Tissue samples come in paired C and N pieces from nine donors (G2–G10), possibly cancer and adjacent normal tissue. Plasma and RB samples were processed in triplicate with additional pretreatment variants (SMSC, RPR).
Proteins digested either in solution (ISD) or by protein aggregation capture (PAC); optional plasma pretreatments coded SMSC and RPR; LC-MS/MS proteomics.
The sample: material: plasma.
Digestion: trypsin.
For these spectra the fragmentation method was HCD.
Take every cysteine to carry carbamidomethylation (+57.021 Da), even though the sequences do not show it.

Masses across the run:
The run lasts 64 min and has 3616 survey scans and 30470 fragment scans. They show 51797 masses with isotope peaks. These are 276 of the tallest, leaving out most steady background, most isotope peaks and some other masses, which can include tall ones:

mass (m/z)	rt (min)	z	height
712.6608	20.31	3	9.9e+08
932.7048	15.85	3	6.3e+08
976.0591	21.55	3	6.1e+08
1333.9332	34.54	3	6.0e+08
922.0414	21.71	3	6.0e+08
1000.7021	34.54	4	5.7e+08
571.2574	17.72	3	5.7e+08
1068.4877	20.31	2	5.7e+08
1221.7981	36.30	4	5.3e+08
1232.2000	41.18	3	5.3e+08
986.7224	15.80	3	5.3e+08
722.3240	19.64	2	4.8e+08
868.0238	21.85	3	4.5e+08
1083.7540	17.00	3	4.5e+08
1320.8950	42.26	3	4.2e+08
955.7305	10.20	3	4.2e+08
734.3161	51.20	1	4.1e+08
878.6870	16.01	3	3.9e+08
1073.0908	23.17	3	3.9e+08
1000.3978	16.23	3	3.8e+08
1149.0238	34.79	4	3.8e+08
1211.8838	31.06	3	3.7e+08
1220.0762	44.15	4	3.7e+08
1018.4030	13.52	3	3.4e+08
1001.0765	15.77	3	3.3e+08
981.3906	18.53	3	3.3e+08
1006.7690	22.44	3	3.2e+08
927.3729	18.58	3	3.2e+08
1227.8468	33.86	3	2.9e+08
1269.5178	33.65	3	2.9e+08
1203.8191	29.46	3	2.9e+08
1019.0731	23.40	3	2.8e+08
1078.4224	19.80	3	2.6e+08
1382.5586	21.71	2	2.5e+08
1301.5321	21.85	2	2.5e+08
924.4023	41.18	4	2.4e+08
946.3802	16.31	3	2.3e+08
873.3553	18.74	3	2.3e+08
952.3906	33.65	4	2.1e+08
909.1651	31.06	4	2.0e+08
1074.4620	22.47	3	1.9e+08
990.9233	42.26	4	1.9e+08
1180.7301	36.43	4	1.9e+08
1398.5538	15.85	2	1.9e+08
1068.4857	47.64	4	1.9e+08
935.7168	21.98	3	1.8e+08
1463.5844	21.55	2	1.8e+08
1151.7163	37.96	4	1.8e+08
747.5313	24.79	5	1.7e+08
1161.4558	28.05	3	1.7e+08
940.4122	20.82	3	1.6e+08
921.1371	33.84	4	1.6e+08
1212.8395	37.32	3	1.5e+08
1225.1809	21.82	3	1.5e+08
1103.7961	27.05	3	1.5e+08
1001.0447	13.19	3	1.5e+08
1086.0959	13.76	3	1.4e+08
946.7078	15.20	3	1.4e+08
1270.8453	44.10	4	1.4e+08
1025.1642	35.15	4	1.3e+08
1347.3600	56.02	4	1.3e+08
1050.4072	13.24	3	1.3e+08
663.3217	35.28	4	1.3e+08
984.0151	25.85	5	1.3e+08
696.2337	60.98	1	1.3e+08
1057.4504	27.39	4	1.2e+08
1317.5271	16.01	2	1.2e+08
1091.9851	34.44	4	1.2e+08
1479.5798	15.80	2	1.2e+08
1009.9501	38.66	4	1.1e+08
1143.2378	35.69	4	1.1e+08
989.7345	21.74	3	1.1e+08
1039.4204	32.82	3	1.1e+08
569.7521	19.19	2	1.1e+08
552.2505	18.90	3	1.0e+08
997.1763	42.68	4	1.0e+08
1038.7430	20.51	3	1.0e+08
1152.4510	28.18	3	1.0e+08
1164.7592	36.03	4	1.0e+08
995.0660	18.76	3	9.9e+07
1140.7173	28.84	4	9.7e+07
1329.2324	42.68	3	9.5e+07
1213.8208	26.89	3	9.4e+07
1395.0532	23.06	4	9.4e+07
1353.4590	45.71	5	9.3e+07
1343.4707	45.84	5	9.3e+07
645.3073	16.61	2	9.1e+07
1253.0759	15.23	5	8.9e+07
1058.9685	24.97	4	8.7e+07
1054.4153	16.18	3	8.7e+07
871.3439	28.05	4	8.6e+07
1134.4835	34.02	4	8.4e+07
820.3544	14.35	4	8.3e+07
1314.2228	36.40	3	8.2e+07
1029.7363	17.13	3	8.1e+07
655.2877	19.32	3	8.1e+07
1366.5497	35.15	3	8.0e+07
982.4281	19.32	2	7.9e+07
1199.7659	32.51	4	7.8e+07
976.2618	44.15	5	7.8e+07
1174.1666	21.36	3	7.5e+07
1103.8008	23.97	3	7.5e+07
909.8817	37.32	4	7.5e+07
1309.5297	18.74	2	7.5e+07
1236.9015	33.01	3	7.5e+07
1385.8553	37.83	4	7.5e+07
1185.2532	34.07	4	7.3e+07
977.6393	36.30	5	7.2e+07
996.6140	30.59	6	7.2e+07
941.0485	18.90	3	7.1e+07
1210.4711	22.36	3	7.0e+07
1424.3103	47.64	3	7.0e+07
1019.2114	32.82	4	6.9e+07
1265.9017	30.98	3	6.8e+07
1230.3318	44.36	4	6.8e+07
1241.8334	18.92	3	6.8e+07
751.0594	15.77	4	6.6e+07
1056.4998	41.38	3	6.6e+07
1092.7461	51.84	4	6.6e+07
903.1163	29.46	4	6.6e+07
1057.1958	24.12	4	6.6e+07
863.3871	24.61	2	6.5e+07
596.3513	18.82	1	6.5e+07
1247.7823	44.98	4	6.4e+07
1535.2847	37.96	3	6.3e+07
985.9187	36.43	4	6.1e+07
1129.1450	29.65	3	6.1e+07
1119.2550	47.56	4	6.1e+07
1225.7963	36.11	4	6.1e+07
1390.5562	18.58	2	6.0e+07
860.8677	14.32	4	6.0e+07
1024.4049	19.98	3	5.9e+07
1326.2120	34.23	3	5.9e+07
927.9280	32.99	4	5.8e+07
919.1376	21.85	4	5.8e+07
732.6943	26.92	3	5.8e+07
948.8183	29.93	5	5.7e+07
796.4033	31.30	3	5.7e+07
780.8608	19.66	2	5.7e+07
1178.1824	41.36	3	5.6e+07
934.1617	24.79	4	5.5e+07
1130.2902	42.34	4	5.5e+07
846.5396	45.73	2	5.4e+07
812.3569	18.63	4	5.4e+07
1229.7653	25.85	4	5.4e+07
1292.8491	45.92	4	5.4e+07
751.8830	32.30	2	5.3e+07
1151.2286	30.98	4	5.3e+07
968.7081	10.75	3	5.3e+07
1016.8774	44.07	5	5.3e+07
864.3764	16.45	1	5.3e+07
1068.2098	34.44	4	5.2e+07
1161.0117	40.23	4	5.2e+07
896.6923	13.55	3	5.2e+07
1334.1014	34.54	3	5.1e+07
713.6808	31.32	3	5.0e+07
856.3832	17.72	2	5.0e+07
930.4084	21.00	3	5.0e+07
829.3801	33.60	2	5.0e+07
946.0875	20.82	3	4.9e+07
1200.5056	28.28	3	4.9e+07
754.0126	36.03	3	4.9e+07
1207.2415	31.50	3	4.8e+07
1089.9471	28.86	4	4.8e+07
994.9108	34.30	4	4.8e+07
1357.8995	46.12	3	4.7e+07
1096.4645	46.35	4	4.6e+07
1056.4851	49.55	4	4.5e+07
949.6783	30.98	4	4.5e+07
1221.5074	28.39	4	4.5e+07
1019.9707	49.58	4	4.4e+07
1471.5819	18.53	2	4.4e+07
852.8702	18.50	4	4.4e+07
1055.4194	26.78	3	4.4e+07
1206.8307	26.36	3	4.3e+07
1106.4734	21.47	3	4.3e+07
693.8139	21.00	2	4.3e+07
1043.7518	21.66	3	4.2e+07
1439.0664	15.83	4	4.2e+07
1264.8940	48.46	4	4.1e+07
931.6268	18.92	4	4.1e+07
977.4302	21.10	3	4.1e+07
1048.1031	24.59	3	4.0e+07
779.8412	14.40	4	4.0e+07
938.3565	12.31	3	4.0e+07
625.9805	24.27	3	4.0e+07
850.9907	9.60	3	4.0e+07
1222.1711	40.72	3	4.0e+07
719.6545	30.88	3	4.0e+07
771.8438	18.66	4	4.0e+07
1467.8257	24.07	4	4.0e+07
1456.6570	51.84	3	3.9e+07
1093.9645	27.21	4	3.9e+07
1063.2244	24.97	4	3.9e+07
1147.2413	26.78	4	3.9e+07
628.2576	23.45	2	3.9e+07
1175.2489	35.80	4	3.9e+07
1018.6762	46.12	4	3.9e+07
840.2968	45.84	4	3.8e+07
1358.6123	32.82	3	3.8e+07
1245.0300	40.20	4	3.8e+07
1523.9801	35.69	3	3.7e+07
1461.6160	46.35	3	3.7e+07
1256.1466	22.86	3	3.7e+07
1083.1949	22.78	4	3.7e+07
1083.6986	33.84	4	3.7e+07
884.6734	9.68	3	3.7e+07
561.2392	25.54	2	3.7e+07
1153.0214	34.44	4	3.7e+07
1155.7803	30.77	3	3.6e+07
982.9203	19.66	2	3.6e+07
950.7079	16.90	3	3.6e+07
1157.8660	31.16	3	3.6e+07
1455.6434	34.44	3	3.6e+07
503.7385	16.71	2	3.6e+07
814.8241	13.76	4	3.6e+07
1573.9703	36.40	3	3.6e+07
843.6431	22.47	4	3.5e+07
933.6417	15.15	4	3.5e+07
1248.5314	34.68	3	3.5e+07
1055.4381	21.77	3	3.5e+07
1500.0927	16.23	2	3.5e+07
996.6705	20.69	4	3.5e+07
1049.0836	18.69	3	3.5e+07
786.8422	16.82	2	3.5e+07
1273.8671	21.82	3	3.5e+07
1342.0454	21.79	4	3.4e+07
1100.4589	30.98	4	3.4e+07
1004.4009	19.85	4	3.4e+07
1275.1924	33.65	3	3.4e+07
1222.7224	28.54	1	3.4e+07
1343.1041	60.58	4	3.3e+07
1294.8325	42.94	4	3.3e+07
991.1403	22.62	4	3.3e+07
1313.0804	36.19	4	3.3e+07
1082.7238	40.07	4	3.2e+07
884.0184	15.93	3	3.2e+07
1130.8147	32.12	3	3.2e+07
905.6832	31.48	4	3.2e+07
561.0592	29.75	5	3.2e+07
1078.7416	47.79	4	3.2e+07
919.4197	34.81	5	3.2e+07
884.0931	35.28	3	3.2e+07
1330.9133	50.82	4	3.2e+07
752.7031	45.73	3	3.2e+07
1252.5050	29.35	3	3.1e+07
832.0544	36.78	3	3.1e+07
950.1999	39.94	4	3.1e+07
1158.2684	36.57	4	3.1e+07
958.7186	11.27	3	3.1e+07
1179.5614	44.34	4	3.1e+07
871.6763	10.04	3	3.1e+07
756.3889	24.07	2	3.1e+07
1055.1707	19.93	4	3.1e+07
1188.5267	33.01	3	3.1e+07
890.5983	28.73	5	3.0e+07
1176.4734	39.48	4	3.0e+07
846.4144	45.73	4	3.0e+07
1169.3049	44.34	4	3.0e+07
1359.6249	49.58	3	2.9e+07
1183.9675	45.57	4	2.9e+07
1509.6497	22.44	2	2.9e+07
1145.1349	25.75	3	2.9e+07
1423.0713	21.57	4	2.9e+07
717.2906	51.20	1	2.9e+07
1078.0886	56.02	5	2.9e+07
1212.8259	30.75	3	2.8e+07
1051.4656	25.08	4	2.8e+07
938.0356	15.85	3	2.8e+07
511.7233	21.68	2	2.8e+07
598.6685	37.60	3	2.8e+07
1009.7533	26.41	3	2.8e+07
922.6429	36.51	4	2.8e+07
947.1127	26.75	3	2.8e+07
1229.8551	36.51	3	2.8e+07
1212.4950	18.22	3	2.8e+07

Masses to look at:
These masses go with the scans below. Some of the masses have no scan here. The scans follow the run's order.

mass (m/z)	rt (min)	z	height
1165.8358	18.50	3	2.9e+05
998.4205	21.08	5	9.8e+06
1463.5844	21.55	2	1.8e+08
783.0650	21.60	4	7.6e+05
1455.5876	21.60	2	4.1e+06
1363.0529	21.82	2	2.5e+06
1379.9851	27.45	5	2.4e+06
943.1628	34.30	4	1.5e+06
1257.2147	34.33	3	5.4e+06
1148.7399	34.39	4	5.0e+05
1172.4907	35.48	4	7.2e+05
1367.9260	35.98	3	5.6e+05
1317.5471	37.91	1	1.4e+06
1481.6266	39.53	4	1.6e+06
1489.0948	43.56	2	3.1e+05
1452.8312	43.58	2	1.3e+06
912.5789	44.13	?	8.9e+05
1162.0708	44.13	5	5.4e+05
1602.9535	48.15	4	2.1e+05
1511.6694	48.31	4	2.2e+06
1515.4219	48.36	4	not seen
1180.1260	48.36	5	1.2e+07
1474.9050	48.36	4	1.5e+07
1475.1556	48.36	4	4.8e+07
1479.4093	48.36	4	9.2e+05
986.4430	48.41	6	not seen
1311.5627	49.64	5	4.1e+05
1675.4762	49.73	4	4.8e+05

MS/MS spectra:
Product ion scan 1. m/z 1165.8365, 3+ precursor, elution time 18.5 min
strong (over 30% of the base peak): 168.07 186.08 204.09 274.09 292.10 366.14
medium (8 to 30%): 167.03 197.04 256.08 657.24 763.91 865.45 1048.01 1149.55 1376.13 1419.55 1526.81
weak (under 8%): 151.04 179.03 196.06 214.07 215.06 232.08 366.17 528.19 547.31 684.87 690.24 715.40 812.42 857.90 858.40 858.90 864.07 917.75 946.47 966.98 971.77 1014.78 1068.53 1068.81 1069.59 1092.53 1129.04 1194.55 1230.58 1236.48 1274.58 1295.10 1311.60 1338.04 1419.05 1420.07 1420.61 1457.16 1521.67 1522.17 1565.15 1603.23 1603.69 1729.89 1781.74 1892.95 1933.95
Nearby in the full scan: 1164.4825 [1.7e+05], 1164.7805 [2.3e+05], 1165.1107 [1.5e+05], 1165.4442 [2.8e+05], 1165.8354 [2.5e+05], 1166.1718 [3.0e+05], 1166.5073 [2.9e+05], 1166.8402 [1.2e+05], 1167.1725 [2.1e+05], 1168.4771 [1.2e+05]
Candidate sequences: unknown

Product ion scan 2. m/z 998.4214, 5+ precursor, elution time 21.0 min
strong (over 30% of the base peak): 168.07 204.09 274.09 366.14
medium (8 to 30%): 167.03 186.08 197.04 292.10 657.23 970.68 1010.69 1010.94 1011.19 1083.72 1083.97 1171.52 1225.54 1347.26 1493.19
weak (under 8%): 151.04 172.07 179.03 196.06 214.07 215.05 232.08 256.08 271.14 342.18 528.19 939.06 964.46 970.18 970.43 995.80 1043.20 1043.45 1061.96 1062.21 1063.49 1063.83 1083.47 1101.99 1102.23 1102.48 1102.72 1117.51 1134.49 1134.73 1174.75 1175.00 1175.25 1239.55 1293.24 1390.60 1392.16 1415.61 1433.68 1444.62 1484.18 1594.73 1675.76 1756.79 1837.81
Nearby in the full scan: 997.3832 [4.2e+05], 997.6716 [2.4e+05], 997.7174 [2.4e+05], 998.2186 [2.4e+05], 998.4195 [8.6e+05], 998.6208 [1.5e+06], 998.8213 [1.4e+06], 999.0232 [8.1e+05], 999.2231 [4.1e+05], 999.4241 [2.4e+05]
Candidate sequences: no confident match

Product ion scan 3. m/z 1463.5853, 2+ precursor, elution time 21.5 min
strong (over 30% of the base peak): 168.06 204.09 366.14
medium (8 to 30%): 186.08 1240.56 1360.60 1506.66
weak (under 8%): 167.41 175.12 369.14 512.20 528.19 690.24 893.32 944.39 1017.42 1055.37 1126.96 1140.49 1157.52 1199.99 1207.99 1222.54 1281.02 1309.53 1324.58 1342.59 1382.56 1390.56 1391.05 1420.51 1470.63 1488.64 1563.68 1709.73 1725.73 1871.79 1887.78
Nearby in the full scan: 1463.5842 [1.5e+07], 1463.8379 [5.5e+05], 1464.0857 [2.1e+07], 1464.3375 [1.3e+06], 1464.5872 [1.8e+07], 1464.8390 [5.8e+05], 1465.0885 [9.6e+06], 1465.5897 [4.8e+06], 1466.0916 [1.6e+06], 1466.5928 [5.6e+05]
Candidate sequences: unidentified

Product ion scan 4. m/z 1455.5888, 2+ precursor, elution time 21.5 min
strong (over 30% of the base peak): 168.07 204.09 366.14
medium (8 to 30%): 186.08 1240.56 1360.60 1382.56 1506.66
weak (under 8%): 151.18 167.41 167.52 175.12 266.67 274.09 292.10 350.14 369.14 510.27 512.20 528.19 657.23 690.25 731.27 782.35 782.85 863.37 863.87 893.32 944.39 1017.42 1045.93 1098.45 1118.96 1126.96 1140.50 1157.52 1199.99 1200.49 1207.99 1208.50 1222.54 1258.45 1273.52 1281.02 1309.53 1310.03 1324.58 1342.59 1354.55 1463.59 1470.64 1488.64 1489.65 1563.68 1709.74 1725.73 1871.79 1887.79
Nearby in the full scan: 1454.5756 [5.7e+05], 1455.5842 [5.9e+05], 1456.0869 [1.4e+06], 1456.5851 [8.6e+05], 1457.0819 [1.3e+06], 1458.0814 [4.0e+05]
Candidate sequences:
  EEQFNSTFR plus an N-glycan near 1753 Da; its composition is open, 90%
Annotated peaks: HexNAc 204.09 | HexHexNAc 366.14 | HexNAc-2H2O 168.07 | HexNAc-H2O 186.08 | Y1 1360.60 | Y1+Fuc 1506.66 | HexHexNAcFuc 512.20 | Hex2HexNAc 528.19 | Y4 1887.79 | Y2+Fuc 1709.74 | Y2 1563.68 | Y0 1157.52 | Y3 1725.73 | b3-H2O 369.14 | y1 175.12 | Y4²⁺ 944.39 | Y3²⁺ 13C 863.87 | Y2²⁺ 13C 782.85 | Y3²⁺ 863.37 | y4 510.27 | Y2²⁺ 782.35

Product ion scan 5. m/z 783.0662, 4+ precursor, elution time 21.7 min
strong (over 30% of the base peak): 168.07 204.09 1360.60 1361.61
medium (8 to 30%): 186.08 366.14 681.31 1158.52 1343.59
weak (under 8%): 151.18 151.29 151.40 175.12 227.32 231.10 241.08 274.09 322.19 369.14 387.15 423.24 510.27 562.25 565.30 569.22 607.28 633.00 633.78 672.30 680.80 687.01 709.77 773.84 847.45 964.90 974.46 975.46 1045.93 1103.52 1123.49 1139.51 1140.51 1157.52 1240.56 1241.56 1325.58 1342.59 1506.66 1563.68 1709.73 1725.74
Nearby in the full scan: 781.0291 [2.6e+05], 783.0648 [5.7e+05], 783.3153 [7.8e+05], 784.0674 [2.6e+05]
Candidate sequences:
  EEQFN(+1971.72)STFR, 90%
Annotated peaks: HexNAc 204.09 | Y1 1360.60 | HexNAc-2H2O 168.07 | HexHexNAc 366.14 | HexNAc-H2O 186.08 | Y0 1157.52 | Y1+Fuc 1506.66 | Y1²⁺ 680.80 | y1 175.12 | y4 510.27 | b3-H2O 369.14 | Y2 1563.68 | b2-H2O 241.08 | a2 231.10 | b3 387.15 | y2 322.19 | Y2+Fuc 1709.73 | y5-NH3 607.28 | y3 423.24 | Y3 1725.74

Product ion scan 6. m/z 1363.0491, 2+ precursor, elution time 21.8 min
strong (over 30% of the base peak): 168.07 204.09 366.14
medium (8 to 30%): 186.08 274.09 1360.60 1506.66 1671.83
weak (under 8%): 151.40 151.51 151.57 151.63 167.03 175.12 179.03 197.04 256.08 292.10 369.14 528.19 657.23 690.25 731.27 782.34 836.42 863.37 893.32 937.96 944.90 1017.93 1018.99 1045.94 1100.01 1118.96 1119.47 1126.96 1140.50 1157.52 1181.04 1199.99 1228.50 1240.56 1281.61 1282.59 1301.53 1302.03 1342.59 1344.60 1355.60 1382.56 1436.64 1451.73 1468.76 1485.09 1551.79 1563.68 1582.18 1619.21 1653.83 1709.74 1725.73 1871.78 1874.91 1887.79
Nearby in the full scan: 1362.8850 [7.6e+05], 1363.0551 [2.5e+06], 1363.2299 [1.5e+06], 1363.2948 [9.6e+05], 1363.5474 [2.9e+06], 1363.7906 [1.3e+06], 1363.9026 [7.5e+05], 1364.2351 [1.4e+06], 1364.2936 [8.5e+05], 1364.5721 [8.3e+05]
Candidate sequences: no reliable match

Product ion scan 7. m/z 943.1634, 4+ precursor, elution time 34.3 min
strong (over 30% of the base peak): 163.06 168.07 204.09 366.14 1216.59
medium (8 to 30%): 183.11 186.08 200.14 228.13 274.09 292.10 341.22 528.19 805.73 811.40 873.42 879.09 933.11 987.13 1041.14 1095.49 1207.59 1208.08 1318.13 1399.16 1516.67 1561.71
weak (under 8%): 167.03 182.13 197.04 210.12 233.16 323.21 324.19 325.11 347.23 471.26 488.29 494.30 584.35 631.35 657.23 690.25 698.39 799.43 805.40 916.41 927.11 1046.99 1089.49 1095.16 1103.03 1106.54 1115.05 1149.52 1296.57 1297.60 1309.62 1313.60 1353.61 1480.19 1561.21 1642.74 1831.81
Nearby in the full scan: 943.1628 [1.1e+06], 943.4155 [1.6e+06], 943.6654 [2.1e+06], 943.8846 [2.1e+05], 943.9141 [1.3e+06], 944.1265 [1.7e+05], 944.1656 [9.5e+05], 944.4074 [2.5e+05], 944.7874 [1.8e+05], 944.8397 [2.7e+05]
Candidate sequences:
  QVLFLDTVYGNCSTHFTVK plus an N-glycan near 1541 Da; its composition is open, 90%
Annotated peaks: HexNAc 204.09 | Y1²⁺ 1216.59 | HexNAc-2H2O 168.07 | HexHexNAc 366.14 | HexNAc-H2O 186.08 | Y3³⁺ 933.11 | a2 200.14 | Y4³⁺ 987.13 | Y1³⁺ 811.40 | b2 228.13 | Y5²⁺ 13C 1561.71 | Y3²⁺ 1399.16 | Y5³⁺ 1041.14 | Y2³⁺ 879.09 | Y2²⁺ 1318.13 | b3 341.22 | Hex2HexNAc 528.19 | b4-NH3 471.26 | Y5²⁺ 1561.21 | Y4²⁺ 1480.19 | y11 1313.60 | b3-H2O 323.21 | y5 631.35 | Y0²⁺ 1115.05 | b3-NH3 324.19 | b2-H2O 210.12 | b4 488.29 | y4 494.30 | y3 347.23 | b5-NH3 584.35 | y11-NH3 1296.57 | b6-H2O 698.39 | b7-H2O 799.43

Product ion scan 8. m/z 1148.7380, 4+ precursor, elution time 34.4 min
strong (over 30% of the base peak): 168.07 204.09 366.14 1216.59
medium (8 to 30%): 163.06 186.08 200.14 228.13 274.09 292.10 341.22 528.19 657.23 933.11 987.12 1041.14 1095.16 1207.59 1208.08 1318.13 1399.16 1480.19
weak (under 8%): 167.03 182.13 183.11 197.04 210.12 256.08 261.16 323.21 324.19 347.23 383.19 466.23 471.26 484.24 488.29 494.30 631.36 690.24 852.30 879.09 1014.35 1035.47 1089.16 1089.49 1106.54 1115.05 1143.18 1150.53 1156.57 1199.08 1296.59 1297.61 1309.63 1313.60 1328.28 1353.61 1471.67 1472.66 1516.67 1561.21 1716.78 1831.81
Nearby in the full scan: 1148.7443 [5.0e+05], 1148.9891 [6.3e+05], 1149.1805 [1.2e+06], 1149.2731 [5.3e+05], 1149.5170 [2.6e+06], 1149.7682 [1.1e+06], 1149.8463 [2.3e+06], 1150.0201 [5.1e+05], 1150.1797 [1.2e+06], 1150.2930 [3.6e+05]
Candidate sequences:
  QVLFLDTVYGNCSTHFTVK, glycosylated (about 2361 Da of glycan, composition uncertain), taking the precursor as the M+2 isotope peak, 90%
Annotated peaks: HexNAc 204.09 | Y1²⁺ 1216.59 | HexHexNAc 366.14 | HexNAc-2H2O 168.07 | NeuAc-H2O 274.09 | HexNAc-H2O 186.08 | Y5³⁺ 1041.14 | a2 200.14 | Y4³⁺ 987.12 | b2 228.13 | Y4²⁺ 1480.19 | Y2²⁺ 1318.13 | HexHexNAcNeuAc 657.23 | NeuAc 292.10 | Hex2HexNAc 528.19 | b3 341.22 | Y3²⁺ 1399.16 | Y3³⁺ 933.11 | y11 1313.60 | Y2³⁺ 879.09 | Y5²⁺ 1561.21 | Y0²⁺ 1115.05 | b4-NH3 471.26 | y5 631.36 | b3-NH3 324.19 | y3 347.23 | y4 494.30 | b2-H2O 210.12 | b4 488.29 | b3-H2O 323.21 | LF internal 261.16 | y10 1150.53

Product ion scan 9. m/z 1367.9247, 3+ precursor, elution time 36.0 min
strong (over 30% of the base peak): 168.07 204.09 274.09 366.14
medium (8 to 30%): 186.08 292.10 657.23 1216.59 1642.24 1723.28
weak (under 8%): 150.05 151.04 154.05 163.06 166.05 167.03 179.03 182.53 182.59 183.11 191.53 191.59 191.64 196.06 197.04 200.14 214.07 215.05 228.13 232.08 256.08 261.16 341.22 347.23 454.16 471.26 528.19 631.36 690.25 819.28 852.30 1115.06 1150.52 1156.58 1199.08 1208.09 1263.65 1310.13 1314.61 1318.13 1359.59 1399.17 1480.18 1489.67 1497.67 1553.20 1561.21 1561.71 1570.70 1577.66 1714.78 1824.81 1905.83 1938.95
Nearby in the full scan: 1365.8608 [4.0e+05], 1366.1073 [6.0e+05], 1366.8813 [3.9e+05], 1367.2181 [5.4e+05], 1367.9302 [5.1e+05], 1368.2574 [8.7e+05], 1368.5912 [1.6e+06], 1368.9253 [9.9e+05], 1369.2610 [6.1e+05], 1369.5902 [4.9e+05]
Candidate sequences:
  QVLFLDTVYGN(+1872.65)CSTHFTVK, 90%
Annotated peaks: HexNAc 204.09 | HexHexNAc 366.14 | HexNAc-2H2O 168.07 | NeuAc-H2O 274.09 | HexHexNAcNeuAc 657.23 | HexNAc-H2O 186.08 | NeuAc 292.10 | Y1²⁺ 1216.59 | Y5²⁺ 13C 1561.71 | Hex2HexNAc 528.19 | Y2²⁺ 1318.13 | Y4²⁺ 1480.18 | Y5²⁺ 1561.21 | a2 200.14 | b2 228.13 | b3 341.22 | Y3²⁺ 1399.17 | y5 631.36 | Y0²⁺ 1115.06 | b4-NH3 471.26 | y3 347.23 | LF internal 261.16 | y10 1150.52

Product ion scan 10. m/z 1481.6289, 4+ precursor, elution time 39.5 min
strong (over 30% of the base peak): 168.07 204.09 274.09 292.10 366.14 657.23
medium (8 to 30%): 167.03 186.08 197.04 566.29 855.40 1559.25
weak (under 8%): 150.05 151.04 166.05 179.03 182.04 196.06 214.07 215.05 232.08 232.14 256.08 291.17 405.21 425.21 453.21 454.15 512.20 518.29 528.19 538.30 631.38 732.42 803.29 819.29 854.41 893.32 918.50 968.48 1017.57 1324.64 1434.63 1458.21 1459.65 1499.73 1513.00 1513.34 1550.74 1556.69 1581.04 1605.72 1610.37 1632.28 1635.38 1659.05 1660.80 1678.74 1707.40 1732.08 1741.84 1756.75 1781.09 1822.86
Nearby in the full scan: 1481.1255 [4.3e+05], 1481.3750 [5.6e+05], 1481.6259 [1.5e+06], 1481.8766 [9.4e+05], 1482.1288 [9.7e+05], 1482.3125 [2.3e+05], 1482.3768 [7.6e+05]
Candidate sequences: unidentified

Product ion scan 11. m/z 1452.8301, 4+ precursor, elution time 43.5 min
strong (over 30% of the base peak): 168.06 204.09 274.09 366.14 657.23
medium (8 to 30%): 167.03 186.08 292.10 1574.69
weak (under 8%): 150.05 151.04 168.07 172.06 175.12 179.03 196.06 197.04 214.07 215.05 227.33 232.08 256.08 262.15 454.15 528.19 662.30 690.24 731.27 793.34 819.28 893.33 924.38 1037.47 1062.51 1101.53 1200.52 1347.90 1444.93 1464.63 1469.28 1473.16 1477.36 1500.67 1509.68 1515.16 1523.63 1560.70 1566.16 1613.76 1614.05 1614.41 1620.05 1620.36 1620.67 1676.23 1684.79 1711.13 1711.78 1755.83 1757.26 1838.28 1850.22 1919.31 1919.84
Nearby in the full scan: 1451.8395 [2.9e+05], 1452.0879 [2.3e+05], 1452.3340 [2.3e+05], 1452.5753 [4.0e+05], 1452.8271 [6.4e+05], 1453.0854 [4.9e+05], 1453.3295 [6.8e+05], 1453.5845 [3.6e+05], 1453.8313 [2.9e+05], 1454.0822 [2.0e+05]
Candidate sequences:
  DHEN(+2861.00)GTGTNTYAALNSVYLMMNNQMR with an M+2 precursor, 90%
Annotated peaks: HexNAc 204.09 | HexHexNAc 366.14 | NeuAc-H2O 274.09 | HexHexNAcNeuAc 657.23 | HexNAc-2H2O 168.06 | HexNAc-H2O 186.08 | NeuAc 292.10 | Y1²⁺ 1574.69 | Hex2HexNAc 528.19 | Y4²⁺ 1838.28 | y9 1200.52 | y1 175.12 | y6 793.34 | Y3²⁺ 1757.26 | y5 662.30 | y7 924.38 | y8 1037.47 | Y2²⁺ 1676.23 | Y5²⁺ 1919.31 | y12 1500.67 | Y0²⁺ 1473.16 | y14 1684.79 | y15 1755.83 | y13 1613.76

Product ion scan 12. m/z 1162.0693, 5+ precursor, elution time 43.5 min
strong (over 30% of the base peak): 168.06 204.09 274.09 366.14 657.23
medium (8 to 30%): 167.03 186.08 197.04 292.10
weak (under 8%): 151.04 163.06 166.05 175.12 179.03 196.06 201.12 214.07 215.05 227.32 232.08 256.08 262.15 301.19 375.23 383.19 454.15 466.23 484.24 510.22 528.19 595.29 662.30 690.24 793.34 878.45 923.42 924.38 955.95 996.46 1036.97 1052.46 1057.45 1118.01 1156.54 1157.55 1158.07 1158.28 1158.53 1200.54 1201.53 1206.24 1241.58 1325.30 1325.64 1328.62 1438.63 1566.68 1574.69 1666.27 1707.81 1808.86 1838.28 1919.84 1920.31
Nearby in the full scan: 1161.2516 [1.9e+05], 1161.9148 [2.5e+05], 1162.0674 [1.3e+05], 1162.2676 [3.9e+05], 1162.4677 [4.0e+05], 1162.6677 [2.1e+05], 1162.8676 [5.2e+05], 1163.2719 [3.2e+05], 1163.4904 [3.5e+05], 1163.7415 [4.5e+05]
Candidate sequences:
  DHEN(+2861.00)GTGTNTYAALNSVYLMMNNQMR, 90%
Annotated peaks: HexNAc 204.09 | HexHexNAc 366.14 | NeuAc-H2O 274.09 | HexNAc-2H2O 168.06 | HexHexNAcNeuAc 657.23 | NeuAc 292.10 | HexNAc-H2O 186.08 | Hex2HexNAc 528.19 | Y1²⁺ 1574.69 | y9 1200.54 | y1 175.12 | y7 924.38 | y6 793.34 | Y4²⁺ 1838.28 | y5 662.30 | y19²⁺ 1118.01

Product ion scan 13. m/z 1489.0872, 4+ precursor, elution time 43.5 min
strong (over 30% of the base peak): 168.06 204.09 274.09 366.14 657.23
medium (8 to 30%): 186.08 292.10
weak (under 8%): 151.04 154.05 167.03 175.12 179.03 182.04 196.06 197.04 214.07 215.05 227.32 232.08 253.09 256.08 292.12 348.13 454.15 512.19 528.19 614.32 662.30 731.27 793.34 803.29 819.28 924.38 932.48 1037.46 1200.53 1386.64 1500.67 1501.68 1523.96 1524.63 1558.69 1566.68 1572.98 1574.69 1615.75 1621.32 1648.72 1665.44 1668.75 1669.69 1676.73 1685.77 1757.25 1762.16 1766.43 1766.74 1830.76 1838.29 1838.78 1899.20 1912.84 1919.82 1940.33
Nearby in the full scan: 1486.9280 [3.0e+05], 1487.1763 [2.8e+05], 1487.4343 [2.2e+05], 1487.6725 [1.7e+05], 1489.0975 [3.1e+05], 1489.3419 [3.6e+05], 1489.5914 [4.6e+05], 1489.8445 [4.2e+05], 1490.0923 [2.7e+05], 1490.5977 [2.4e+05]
Candidate sequences:
  DHEN(+3007.06)GTGTNTYAALNSVYLMMNNQMR with an M+1 precursor, 90%
Annotated peaks: HexNAc 204.09 | HexHexNAc 366.14 | NeuAc-H2O 274.09 | HexNAc-2H2O 168.06 | HexHexNAcNeuAc 657.23 | NeuAc 292.10 | HexNAc-H2O 186.08 | Hex2HexNAc 528.19 | Y1²⁺ 1574.69 | Y4²⁺ 13C 1838.78 | y9 1200.53 | y7 924.38 | y1 175.12 | y6 793.34 | y5 662.30 | HexHexNAcFuc 512.19 | b2 253.09 | y8 1037.46 | Y4²⁺ 1838.29 | y11 1386.64 | y12 13C 1501.68 | y12 1500.67 | Y3²⁺ 1757.25

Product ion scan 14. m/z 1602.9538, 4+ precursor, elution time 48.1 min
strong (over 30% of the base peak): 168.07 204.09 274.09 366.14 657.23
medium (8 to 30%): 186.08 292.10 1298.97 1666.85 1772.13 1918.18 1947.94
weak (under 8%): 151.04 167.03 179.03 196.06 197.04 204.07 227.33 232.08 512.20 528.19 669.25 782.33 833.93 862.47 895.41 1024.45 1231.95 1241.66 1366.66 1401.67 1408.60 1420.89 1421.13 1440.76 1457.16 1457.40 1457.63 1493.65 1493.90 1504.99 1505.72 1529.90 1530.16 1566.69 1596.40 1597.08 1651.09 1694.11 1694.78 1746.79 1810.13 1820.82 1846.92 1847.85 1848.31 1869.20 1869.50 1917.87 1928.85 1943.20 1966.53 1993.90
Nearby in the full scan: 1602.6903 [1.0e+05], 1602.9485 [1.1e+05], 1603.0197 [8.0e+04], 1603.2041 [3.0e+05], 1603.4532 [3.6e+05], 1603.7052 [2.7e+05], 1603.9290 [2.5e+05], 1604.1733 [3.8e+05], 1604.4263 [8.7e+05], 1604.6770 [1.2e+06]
Candidate sequences:
  ADTHDEILEGLNFN(+2715.96)LTEIPEAQIHEGFQELLR with an M+1 precursor, 90%
Annotated peaks: HexNAc 204.09 | HexHexNAc 366.14 | HexNAc-2H2O 168.07 | NeuAc-H2O 274.09 | HexHexNAcNeuAc 657.23 | HexNAc-H2O 186.08 | NeuAc 292.10 | Y1²⁺ 1947.94 | Y1³⁺ 1298.97 | y14 1666.85 | Hex2HexNAc 528.19 | HexHexNAcFuc 512.20 | b7 782.33 | y14²⁺ 833.93 | y7 862.47 | b8 895.41 | b9 1024.45 | y12 1440.76 | y10 1241.66 | Y2³⁺ 1366.66 | b6 669.25

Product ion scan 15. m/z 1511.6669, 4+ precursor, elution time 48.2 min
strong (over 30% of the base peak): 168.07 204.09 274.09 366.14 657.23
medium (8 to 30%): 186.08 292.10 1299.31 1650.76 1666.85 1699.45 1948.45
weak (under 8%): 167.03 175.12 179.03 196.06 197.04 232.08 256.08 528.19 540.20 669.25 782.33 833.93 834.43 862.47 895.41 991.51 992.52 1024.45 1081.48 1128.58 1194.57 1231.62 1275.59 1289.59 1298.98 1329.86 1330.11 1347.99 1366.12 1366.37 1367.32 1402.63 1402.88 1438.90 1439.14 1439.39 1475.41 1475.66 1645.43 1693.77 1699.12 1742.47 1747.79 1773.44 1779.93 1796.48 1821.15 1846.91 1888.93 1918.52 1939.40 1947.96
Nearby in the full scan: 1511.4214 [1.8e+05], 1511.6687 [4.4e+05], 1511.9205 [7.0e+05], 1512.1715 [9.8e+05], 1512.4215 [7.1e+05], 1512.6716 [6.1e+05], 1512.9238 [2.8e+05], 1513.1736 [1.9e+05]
Candidate sequences: unknown

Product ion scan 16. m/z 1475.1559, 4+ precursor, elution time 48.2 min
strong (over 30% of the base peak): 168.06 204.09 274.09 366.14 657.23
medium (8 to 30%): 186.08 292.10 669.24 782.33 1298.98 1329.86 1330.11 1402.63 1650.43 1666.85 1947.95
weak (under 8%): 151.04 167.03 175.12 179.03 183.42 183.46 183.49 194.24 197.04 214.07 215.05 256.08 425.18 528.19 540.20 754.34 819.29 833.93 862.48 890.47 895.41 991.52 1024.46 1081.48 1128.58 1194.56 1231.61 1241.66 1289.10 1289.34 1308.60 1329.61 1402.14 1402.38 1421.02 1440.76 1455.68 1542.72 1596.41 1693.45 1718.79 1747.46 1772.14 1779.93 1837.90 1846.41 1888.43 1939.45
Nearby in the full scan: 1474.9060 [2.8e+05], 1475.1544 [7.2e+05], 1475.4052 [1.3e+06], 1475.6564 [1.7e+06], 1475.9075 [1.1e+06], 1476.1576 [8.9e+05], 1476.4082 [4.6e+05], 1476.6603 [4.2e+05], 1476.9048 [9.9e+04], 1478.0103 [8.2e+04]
Candidate sequences:
  ADTHDEILEGLNFN(+2204.77)LTEIPEAQIHEGFQELLR with an M+1 precursor, 90%
Annotated peaks: HexNAc 204.09 | HexHexNAc 366.14 | HexNAc-2H2O 168.06 | NeuAc-H2O 274.09 | HexHexNAcNeuAc 657.23 | HexNAc-H2O 186.08 | y14 1666.85 | NeuAc 292.10 | Y1²⁺ 1947.95 | b7 782.33 | b6 669.24 | y14²⁺ 833.93 | y9 1128.58 | b9 1024.46 | y7 862.48 | Hex2HexNAc 528.19 | b8 895.41 | y8 991.52 | b5 540.20 | b10 1081.48 | b11 1194.56 | y10 1241.66 | y15 1779.93 | y12 1440.76 | Y0²⁺ 1846.41 | y1 175.12 | a7 754.34 | b13 1455.68 | b4 425.18 | b12 1308.60 | y15²⁺ 890.47

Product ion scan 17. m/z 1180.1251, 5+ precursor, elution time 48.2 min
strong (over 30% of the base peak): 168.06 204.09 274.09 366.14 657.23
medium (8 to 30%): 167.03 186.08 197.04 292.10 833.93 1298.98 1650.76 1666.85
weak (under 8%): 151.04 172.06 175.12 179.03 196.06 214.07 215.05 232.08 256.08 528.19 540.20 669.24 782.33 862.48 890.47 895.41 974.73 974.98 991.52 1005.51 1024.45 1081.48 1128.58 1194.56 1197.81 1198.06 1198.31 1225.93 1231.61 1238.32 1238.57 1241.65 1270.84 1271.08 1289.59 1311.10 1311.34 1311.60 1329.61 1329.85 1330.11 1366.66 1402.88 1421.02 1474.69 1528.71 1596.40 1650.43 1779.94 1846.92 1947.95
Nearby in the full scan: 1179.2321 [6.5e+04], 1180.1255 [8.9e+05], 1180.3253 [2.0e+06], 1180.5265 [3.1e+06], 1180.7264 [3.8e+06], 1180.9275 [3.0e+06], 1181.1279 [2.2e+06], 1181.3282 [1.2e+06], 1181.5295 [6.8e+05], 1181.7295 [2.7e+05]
Candidate sequences:
  ADTHDEILEGLNFN(+2204.77)LTEIPEAQIHEGFQELLR, 90%
Annotated peaks: HexNAc 204.09 | HexHexNAc 366.14 | NeuAc-H2O 274.09 | HexNAc-2H2O 168.06 | HexHexNAcNeuAc 657.23 | HexNAc-H2O 186.08 | NeuAc 292.10 | y14 1666.85 | y14²⁺ 833.93 | b6 669.24 | Hex2HexNAc 528.19 | b7 782.33 | y9 1128.58 | Y5³⁺ 1528.71 | Y1²⁺ 1947.95 | y7 862.48 | b9 1024.45 | b8 895.41 | Y4³⁺ 1474.69 | y8 991.52 | b11 1194.56 | y15²⁺ 890.47 | b5 540.20 | y17²⁺ 1005.51 | y1 175.12 | b10 1081.48 | y10 1241.65 | Y2³⁺ 1366.66 | y15 1779.94

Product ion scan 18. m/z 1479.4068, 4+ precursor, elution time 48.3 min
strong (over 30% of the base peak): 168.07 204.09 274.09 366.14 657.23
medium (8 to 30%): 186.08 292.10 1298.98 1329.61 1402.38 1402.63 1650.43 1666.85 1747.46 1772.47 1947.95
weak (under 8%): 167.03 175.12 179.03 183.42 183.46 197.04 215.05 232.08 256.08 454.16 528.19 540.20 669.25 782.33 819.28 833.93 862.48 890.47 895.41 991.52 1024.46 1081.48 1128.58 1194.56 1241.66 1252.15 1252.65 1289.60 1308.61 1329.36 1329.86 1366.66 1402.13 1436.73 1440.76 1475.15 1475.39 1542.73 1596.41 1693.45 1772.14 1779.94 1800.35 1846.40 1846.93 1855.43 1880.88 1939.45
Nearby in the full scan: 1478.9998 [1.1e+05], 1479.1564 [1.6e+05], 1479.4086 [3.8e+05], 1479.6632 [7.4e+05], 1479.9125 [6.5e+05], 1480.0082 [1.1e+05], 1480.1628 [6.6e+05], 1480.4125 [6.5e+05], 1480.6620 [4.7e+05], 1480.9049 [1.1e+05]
Candidate sequences:
  ADTHDEILEGLNFNLTEIPEAQIHEGFQELLR carrying about 2223 Da of N-glycan of unsettled composition, 90%
Annotated peaks: HexNAc 204.09 | HexHexNAc 366.14 | HexNAc-2H2O 168.07 | HexNAc-H2O 186.08 | Y1³⁺ 1298.98 | y14 1666.85 | Y1²⁺ 1947.95 | b6 669.25 | b7 782.33 | y7 862.48 | Hex2HexNAc 528.19 | y14²⁺ 833.93 | y9 1128.58 | b9 1024.46 | b8 895.41 | b5 540.20 | b11 1194.56 | Y2³⁺ 1366.66 | y8 991.52 | y15 1779.94 | y1 175.12 | b10 1081.48 | b12 1308.61 | Y0²⁺ 1846.40 | y10 1241.66 | y12 1440.76 | y15²⁺ 890.47

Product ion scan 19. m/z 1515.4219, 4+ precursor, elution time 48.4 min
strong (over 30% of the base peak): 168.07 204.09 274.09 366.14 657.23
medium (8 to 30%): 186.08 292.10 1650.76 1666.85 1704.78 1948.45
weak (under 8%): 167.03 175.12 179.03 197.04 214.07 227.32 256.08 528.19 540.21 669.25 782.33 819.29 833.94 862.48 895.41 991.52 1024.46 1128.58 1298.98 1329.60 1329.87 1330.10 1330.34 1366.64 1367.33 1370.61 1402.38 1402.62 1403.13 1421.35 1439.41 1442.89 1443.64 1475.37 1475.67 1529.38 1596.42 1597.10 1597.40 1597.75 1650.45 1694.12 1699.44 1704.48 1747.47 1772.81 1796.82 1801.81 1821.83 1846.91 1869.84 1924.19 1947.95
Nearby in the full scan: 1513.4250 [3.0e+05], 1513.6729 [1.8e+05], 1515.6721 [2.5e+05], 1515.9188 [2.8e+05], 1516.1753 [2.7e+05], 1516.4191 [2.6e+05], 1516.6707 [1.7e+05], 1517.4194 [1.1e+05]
Candidate sequences: none found

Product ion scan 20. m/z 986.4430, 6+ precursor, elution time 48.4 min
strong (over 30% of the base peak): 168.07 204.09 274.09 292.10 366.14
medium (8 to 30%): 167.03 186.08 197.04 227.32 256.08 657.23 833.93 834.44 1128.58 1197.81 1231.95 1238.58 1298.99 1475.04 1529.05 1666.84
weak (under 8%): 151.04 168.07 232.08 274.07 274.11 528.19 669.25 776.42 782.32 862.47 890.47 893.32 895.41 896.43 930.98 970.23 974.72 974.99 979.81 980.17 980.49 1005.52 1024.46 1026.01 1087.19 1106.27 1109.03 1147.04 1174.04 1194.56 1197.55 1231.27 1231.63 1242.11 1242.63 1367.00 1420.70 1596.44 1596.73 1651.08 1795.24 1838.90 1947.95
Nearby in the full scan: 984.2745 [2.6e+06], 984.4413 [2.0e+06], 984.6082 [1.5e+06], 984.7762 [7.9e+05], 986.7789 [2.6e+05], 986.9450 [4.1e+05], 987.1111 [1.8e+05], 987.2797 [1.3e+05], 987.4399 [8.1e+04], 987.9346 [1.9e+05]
Candidate sequences:
  ADTHDEILEGLNFNLTEIPEAQIHEGFQELLR with an N-glycan of about 2222 Da, composition not settled, 90%
Annotated peaks: HexNAc 204.09 | NeuAc-H2O 274.09 | HexHexNAc 366.14 | HexNAc-2H2O 168.07 | NeuAc 292.10 | Y1³⁺ 1298.99 | HexHexNAcNeuAc 657.23 | HexNAc-H2O 186.08 | y14 1666.84 | y14²⁺ 833.93 | y9 1128.58 | Hex2HexNAc 528.19 | b9 1024.46 | y17²⁺ 1005.52 | Y4⁴⁺ 1106.27 | Y1²⁺ 1947.95 | y15²⁺ 890.47 | Y0³⁺ 1231.27 | Y3³⁺ 1420.70 | y7 862.47 | b8 895.41 | b7 782.32 | b11 1194.56 | b6 669.25

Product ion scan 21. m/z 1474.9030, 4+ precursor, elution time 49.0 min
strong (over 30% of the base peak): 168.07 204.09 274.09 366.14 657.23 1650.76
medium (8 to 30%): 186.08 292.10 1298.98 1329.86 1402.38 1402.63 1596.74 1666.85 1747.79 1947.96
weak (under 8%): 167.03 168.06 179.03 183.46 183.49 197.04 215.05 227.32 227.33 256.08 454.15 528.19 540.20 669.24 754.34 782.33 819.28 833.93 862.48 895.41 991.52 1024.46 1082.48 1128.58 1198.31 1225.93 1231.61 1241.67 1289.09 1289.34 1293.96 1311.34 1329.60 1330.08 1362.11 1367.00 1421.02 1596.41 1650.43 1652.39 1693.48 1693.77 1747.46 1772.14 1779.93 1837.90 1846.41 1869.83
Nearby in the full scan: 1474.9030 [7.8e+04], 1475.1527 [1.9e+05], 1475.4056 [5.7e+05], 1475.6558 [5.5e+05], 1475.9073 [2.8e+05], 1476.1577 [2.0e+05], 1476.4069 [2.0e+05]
Candidate sequences:
  ADTHDEILEGLNFN(+2204.77)LTEIPEAQIHEGFQELLR, 90%
Annotated peaks: HexNAc 204.09 | HexHexNAc 366.14 | HexNAc-2H2O 168.07 | NeuAc-H2O 274.09 | HexHexNAcNeuAc 657.23 | HexNAc-H2O 186.08 | NeuAc 292.10 | y14 1666.85 | Y1³⁺ 1298.98 | Y1²⁺ 1947.96 | b6 669.24 | Hex2HexNAc 528.19 | b8 895.41 | y14²⁺ 833.93 | y7 862.48 | b7 782.33 | y9 1128.58 | y8 991.52 | b9 1024.46 | y15 1779.93 | b5 540.20 | a7 754.34 | Y0²⁺ 1846.41 | y10 1241.67

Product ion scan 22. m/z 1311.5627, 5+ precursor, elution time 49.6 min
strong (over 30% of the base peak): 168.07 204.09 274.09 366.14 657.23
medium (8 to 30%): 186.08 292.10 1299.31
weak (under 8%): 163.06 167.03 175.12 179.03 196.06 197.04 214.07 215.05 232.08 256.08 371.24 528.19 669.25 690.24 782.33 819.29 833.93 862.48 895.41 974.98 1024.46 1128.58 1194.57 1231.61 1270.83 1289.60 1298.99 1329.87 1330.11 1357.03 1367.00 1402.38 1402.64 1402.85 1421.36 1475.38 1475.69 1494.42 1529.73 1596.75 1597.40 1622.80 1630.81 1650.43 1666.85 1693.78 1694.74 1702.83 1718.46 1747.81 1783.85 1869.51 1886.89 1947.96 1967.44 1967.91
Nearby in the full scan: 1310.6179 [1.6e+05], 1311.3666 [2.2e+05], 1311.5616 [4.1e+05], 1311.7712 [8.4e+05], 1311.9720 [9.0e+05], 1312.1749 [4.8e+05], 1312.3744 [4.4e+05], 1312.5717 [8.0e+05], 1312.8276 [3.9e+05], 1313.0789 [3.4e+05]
Candidate sequences: unidentified

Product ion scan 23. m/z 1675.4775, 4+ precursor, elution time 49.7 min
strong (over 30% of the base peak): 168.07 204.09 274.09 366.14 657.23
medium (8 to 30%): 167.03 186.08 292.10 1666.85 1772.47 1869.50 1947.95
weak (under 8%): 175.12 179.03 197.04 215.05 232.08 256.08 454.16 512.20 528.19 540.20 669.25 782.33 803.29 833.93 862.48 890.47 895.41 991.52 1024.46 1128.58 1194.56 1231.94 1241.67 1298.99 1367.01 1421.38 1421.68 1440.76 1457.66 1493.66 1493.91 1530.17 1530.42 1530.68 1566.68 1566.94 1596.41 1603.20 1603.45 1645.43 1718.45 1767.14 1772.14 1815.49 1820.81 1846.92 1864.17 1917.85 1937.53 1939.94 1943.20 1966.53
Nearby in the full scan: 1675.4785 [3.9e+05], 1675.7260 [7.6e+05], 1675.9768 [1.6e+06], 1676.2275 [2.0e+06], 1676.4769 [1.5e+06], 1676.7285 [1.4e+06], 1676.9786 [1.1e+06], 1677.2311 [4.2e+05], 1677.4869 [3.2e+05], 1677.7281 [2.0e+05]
Candidate sequences: none found

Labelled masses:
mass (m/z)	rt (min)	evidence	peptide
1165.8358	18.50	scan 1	unassigned
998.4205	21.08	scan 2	unassigned
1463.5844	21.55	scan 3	unassigned
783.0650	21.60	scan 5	EEQFN(+1971.72)STFR
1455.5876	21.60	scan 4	EEQFNSTFR carrying about 1753 Da of N-glycan of unsettled composition
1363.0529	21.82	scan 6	unassigned
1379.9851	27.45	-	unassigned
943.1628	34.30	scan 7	QVLFLDTVYGNCSTHFTVK, glycosylated (about 1541 Da of glycan, composition uncertain)
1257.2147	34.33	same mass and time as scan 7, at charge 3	QVLFLDTVYGNCSTHFTVK plus an N-glycan near 1541 Da; its composition is open
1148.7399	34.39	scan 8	QVLFLDTVYGNCSTHFTVK plus an N-glycan near 2361 Da; its composition is open, taking the precursor as the M+2 isotope peak
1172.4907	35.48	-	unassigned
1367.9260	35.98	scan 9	QVLFLDTVYGN(+1872.65)CSTHFTVK
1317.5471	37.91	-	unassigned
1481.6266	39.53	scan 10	unassigned
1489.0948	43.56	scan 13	DHEN(+3007.06)GTGTNTYAALNSVYLMMNNQMR with an M+1 precursor
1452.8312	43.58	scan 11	DHEN(+2861.00)GTGTNTYAALNSVYLMMNNQMR with an M+2 precursor
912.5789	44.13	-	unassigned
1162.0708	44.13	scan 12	DHEN(+2861.00)GTGTNTYAALNSVYLMMNNQMR
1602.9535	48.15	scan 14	ADTHDEILEGLNFN(+2715.96)LTEIPEAQIHEGFQELLR with an M+1 precursor
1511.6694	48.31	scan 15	unassigned
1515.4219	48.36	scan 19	unassigned
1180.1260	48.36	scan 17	ADTHDEILEGLNFN(+2204.77)LTEIPEAQIHEGFQELLR
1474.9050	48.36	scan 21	ADTHDEILEGLNFN(+2204.77)LTEIPEAQIHEGFQELLR
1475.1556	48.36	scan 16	ADTHDEILEGLNFN(+2204.77)LTEIPEAQIHEGFQELLR with an M+1 precursor
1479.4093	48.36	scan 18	ADTHDEILEGLNFNLTEIPEAQIHEGFQELLR with an N-glycan of about 2223 Da, composition not settled
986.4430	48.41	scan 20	ADTHDEILEGLNFNLTEIPEAQIHEGFQELLR carrying about 2222 Da of N-glycan of unsettled composition
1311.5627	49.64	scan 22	unassigned
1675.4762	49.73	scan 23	unassigned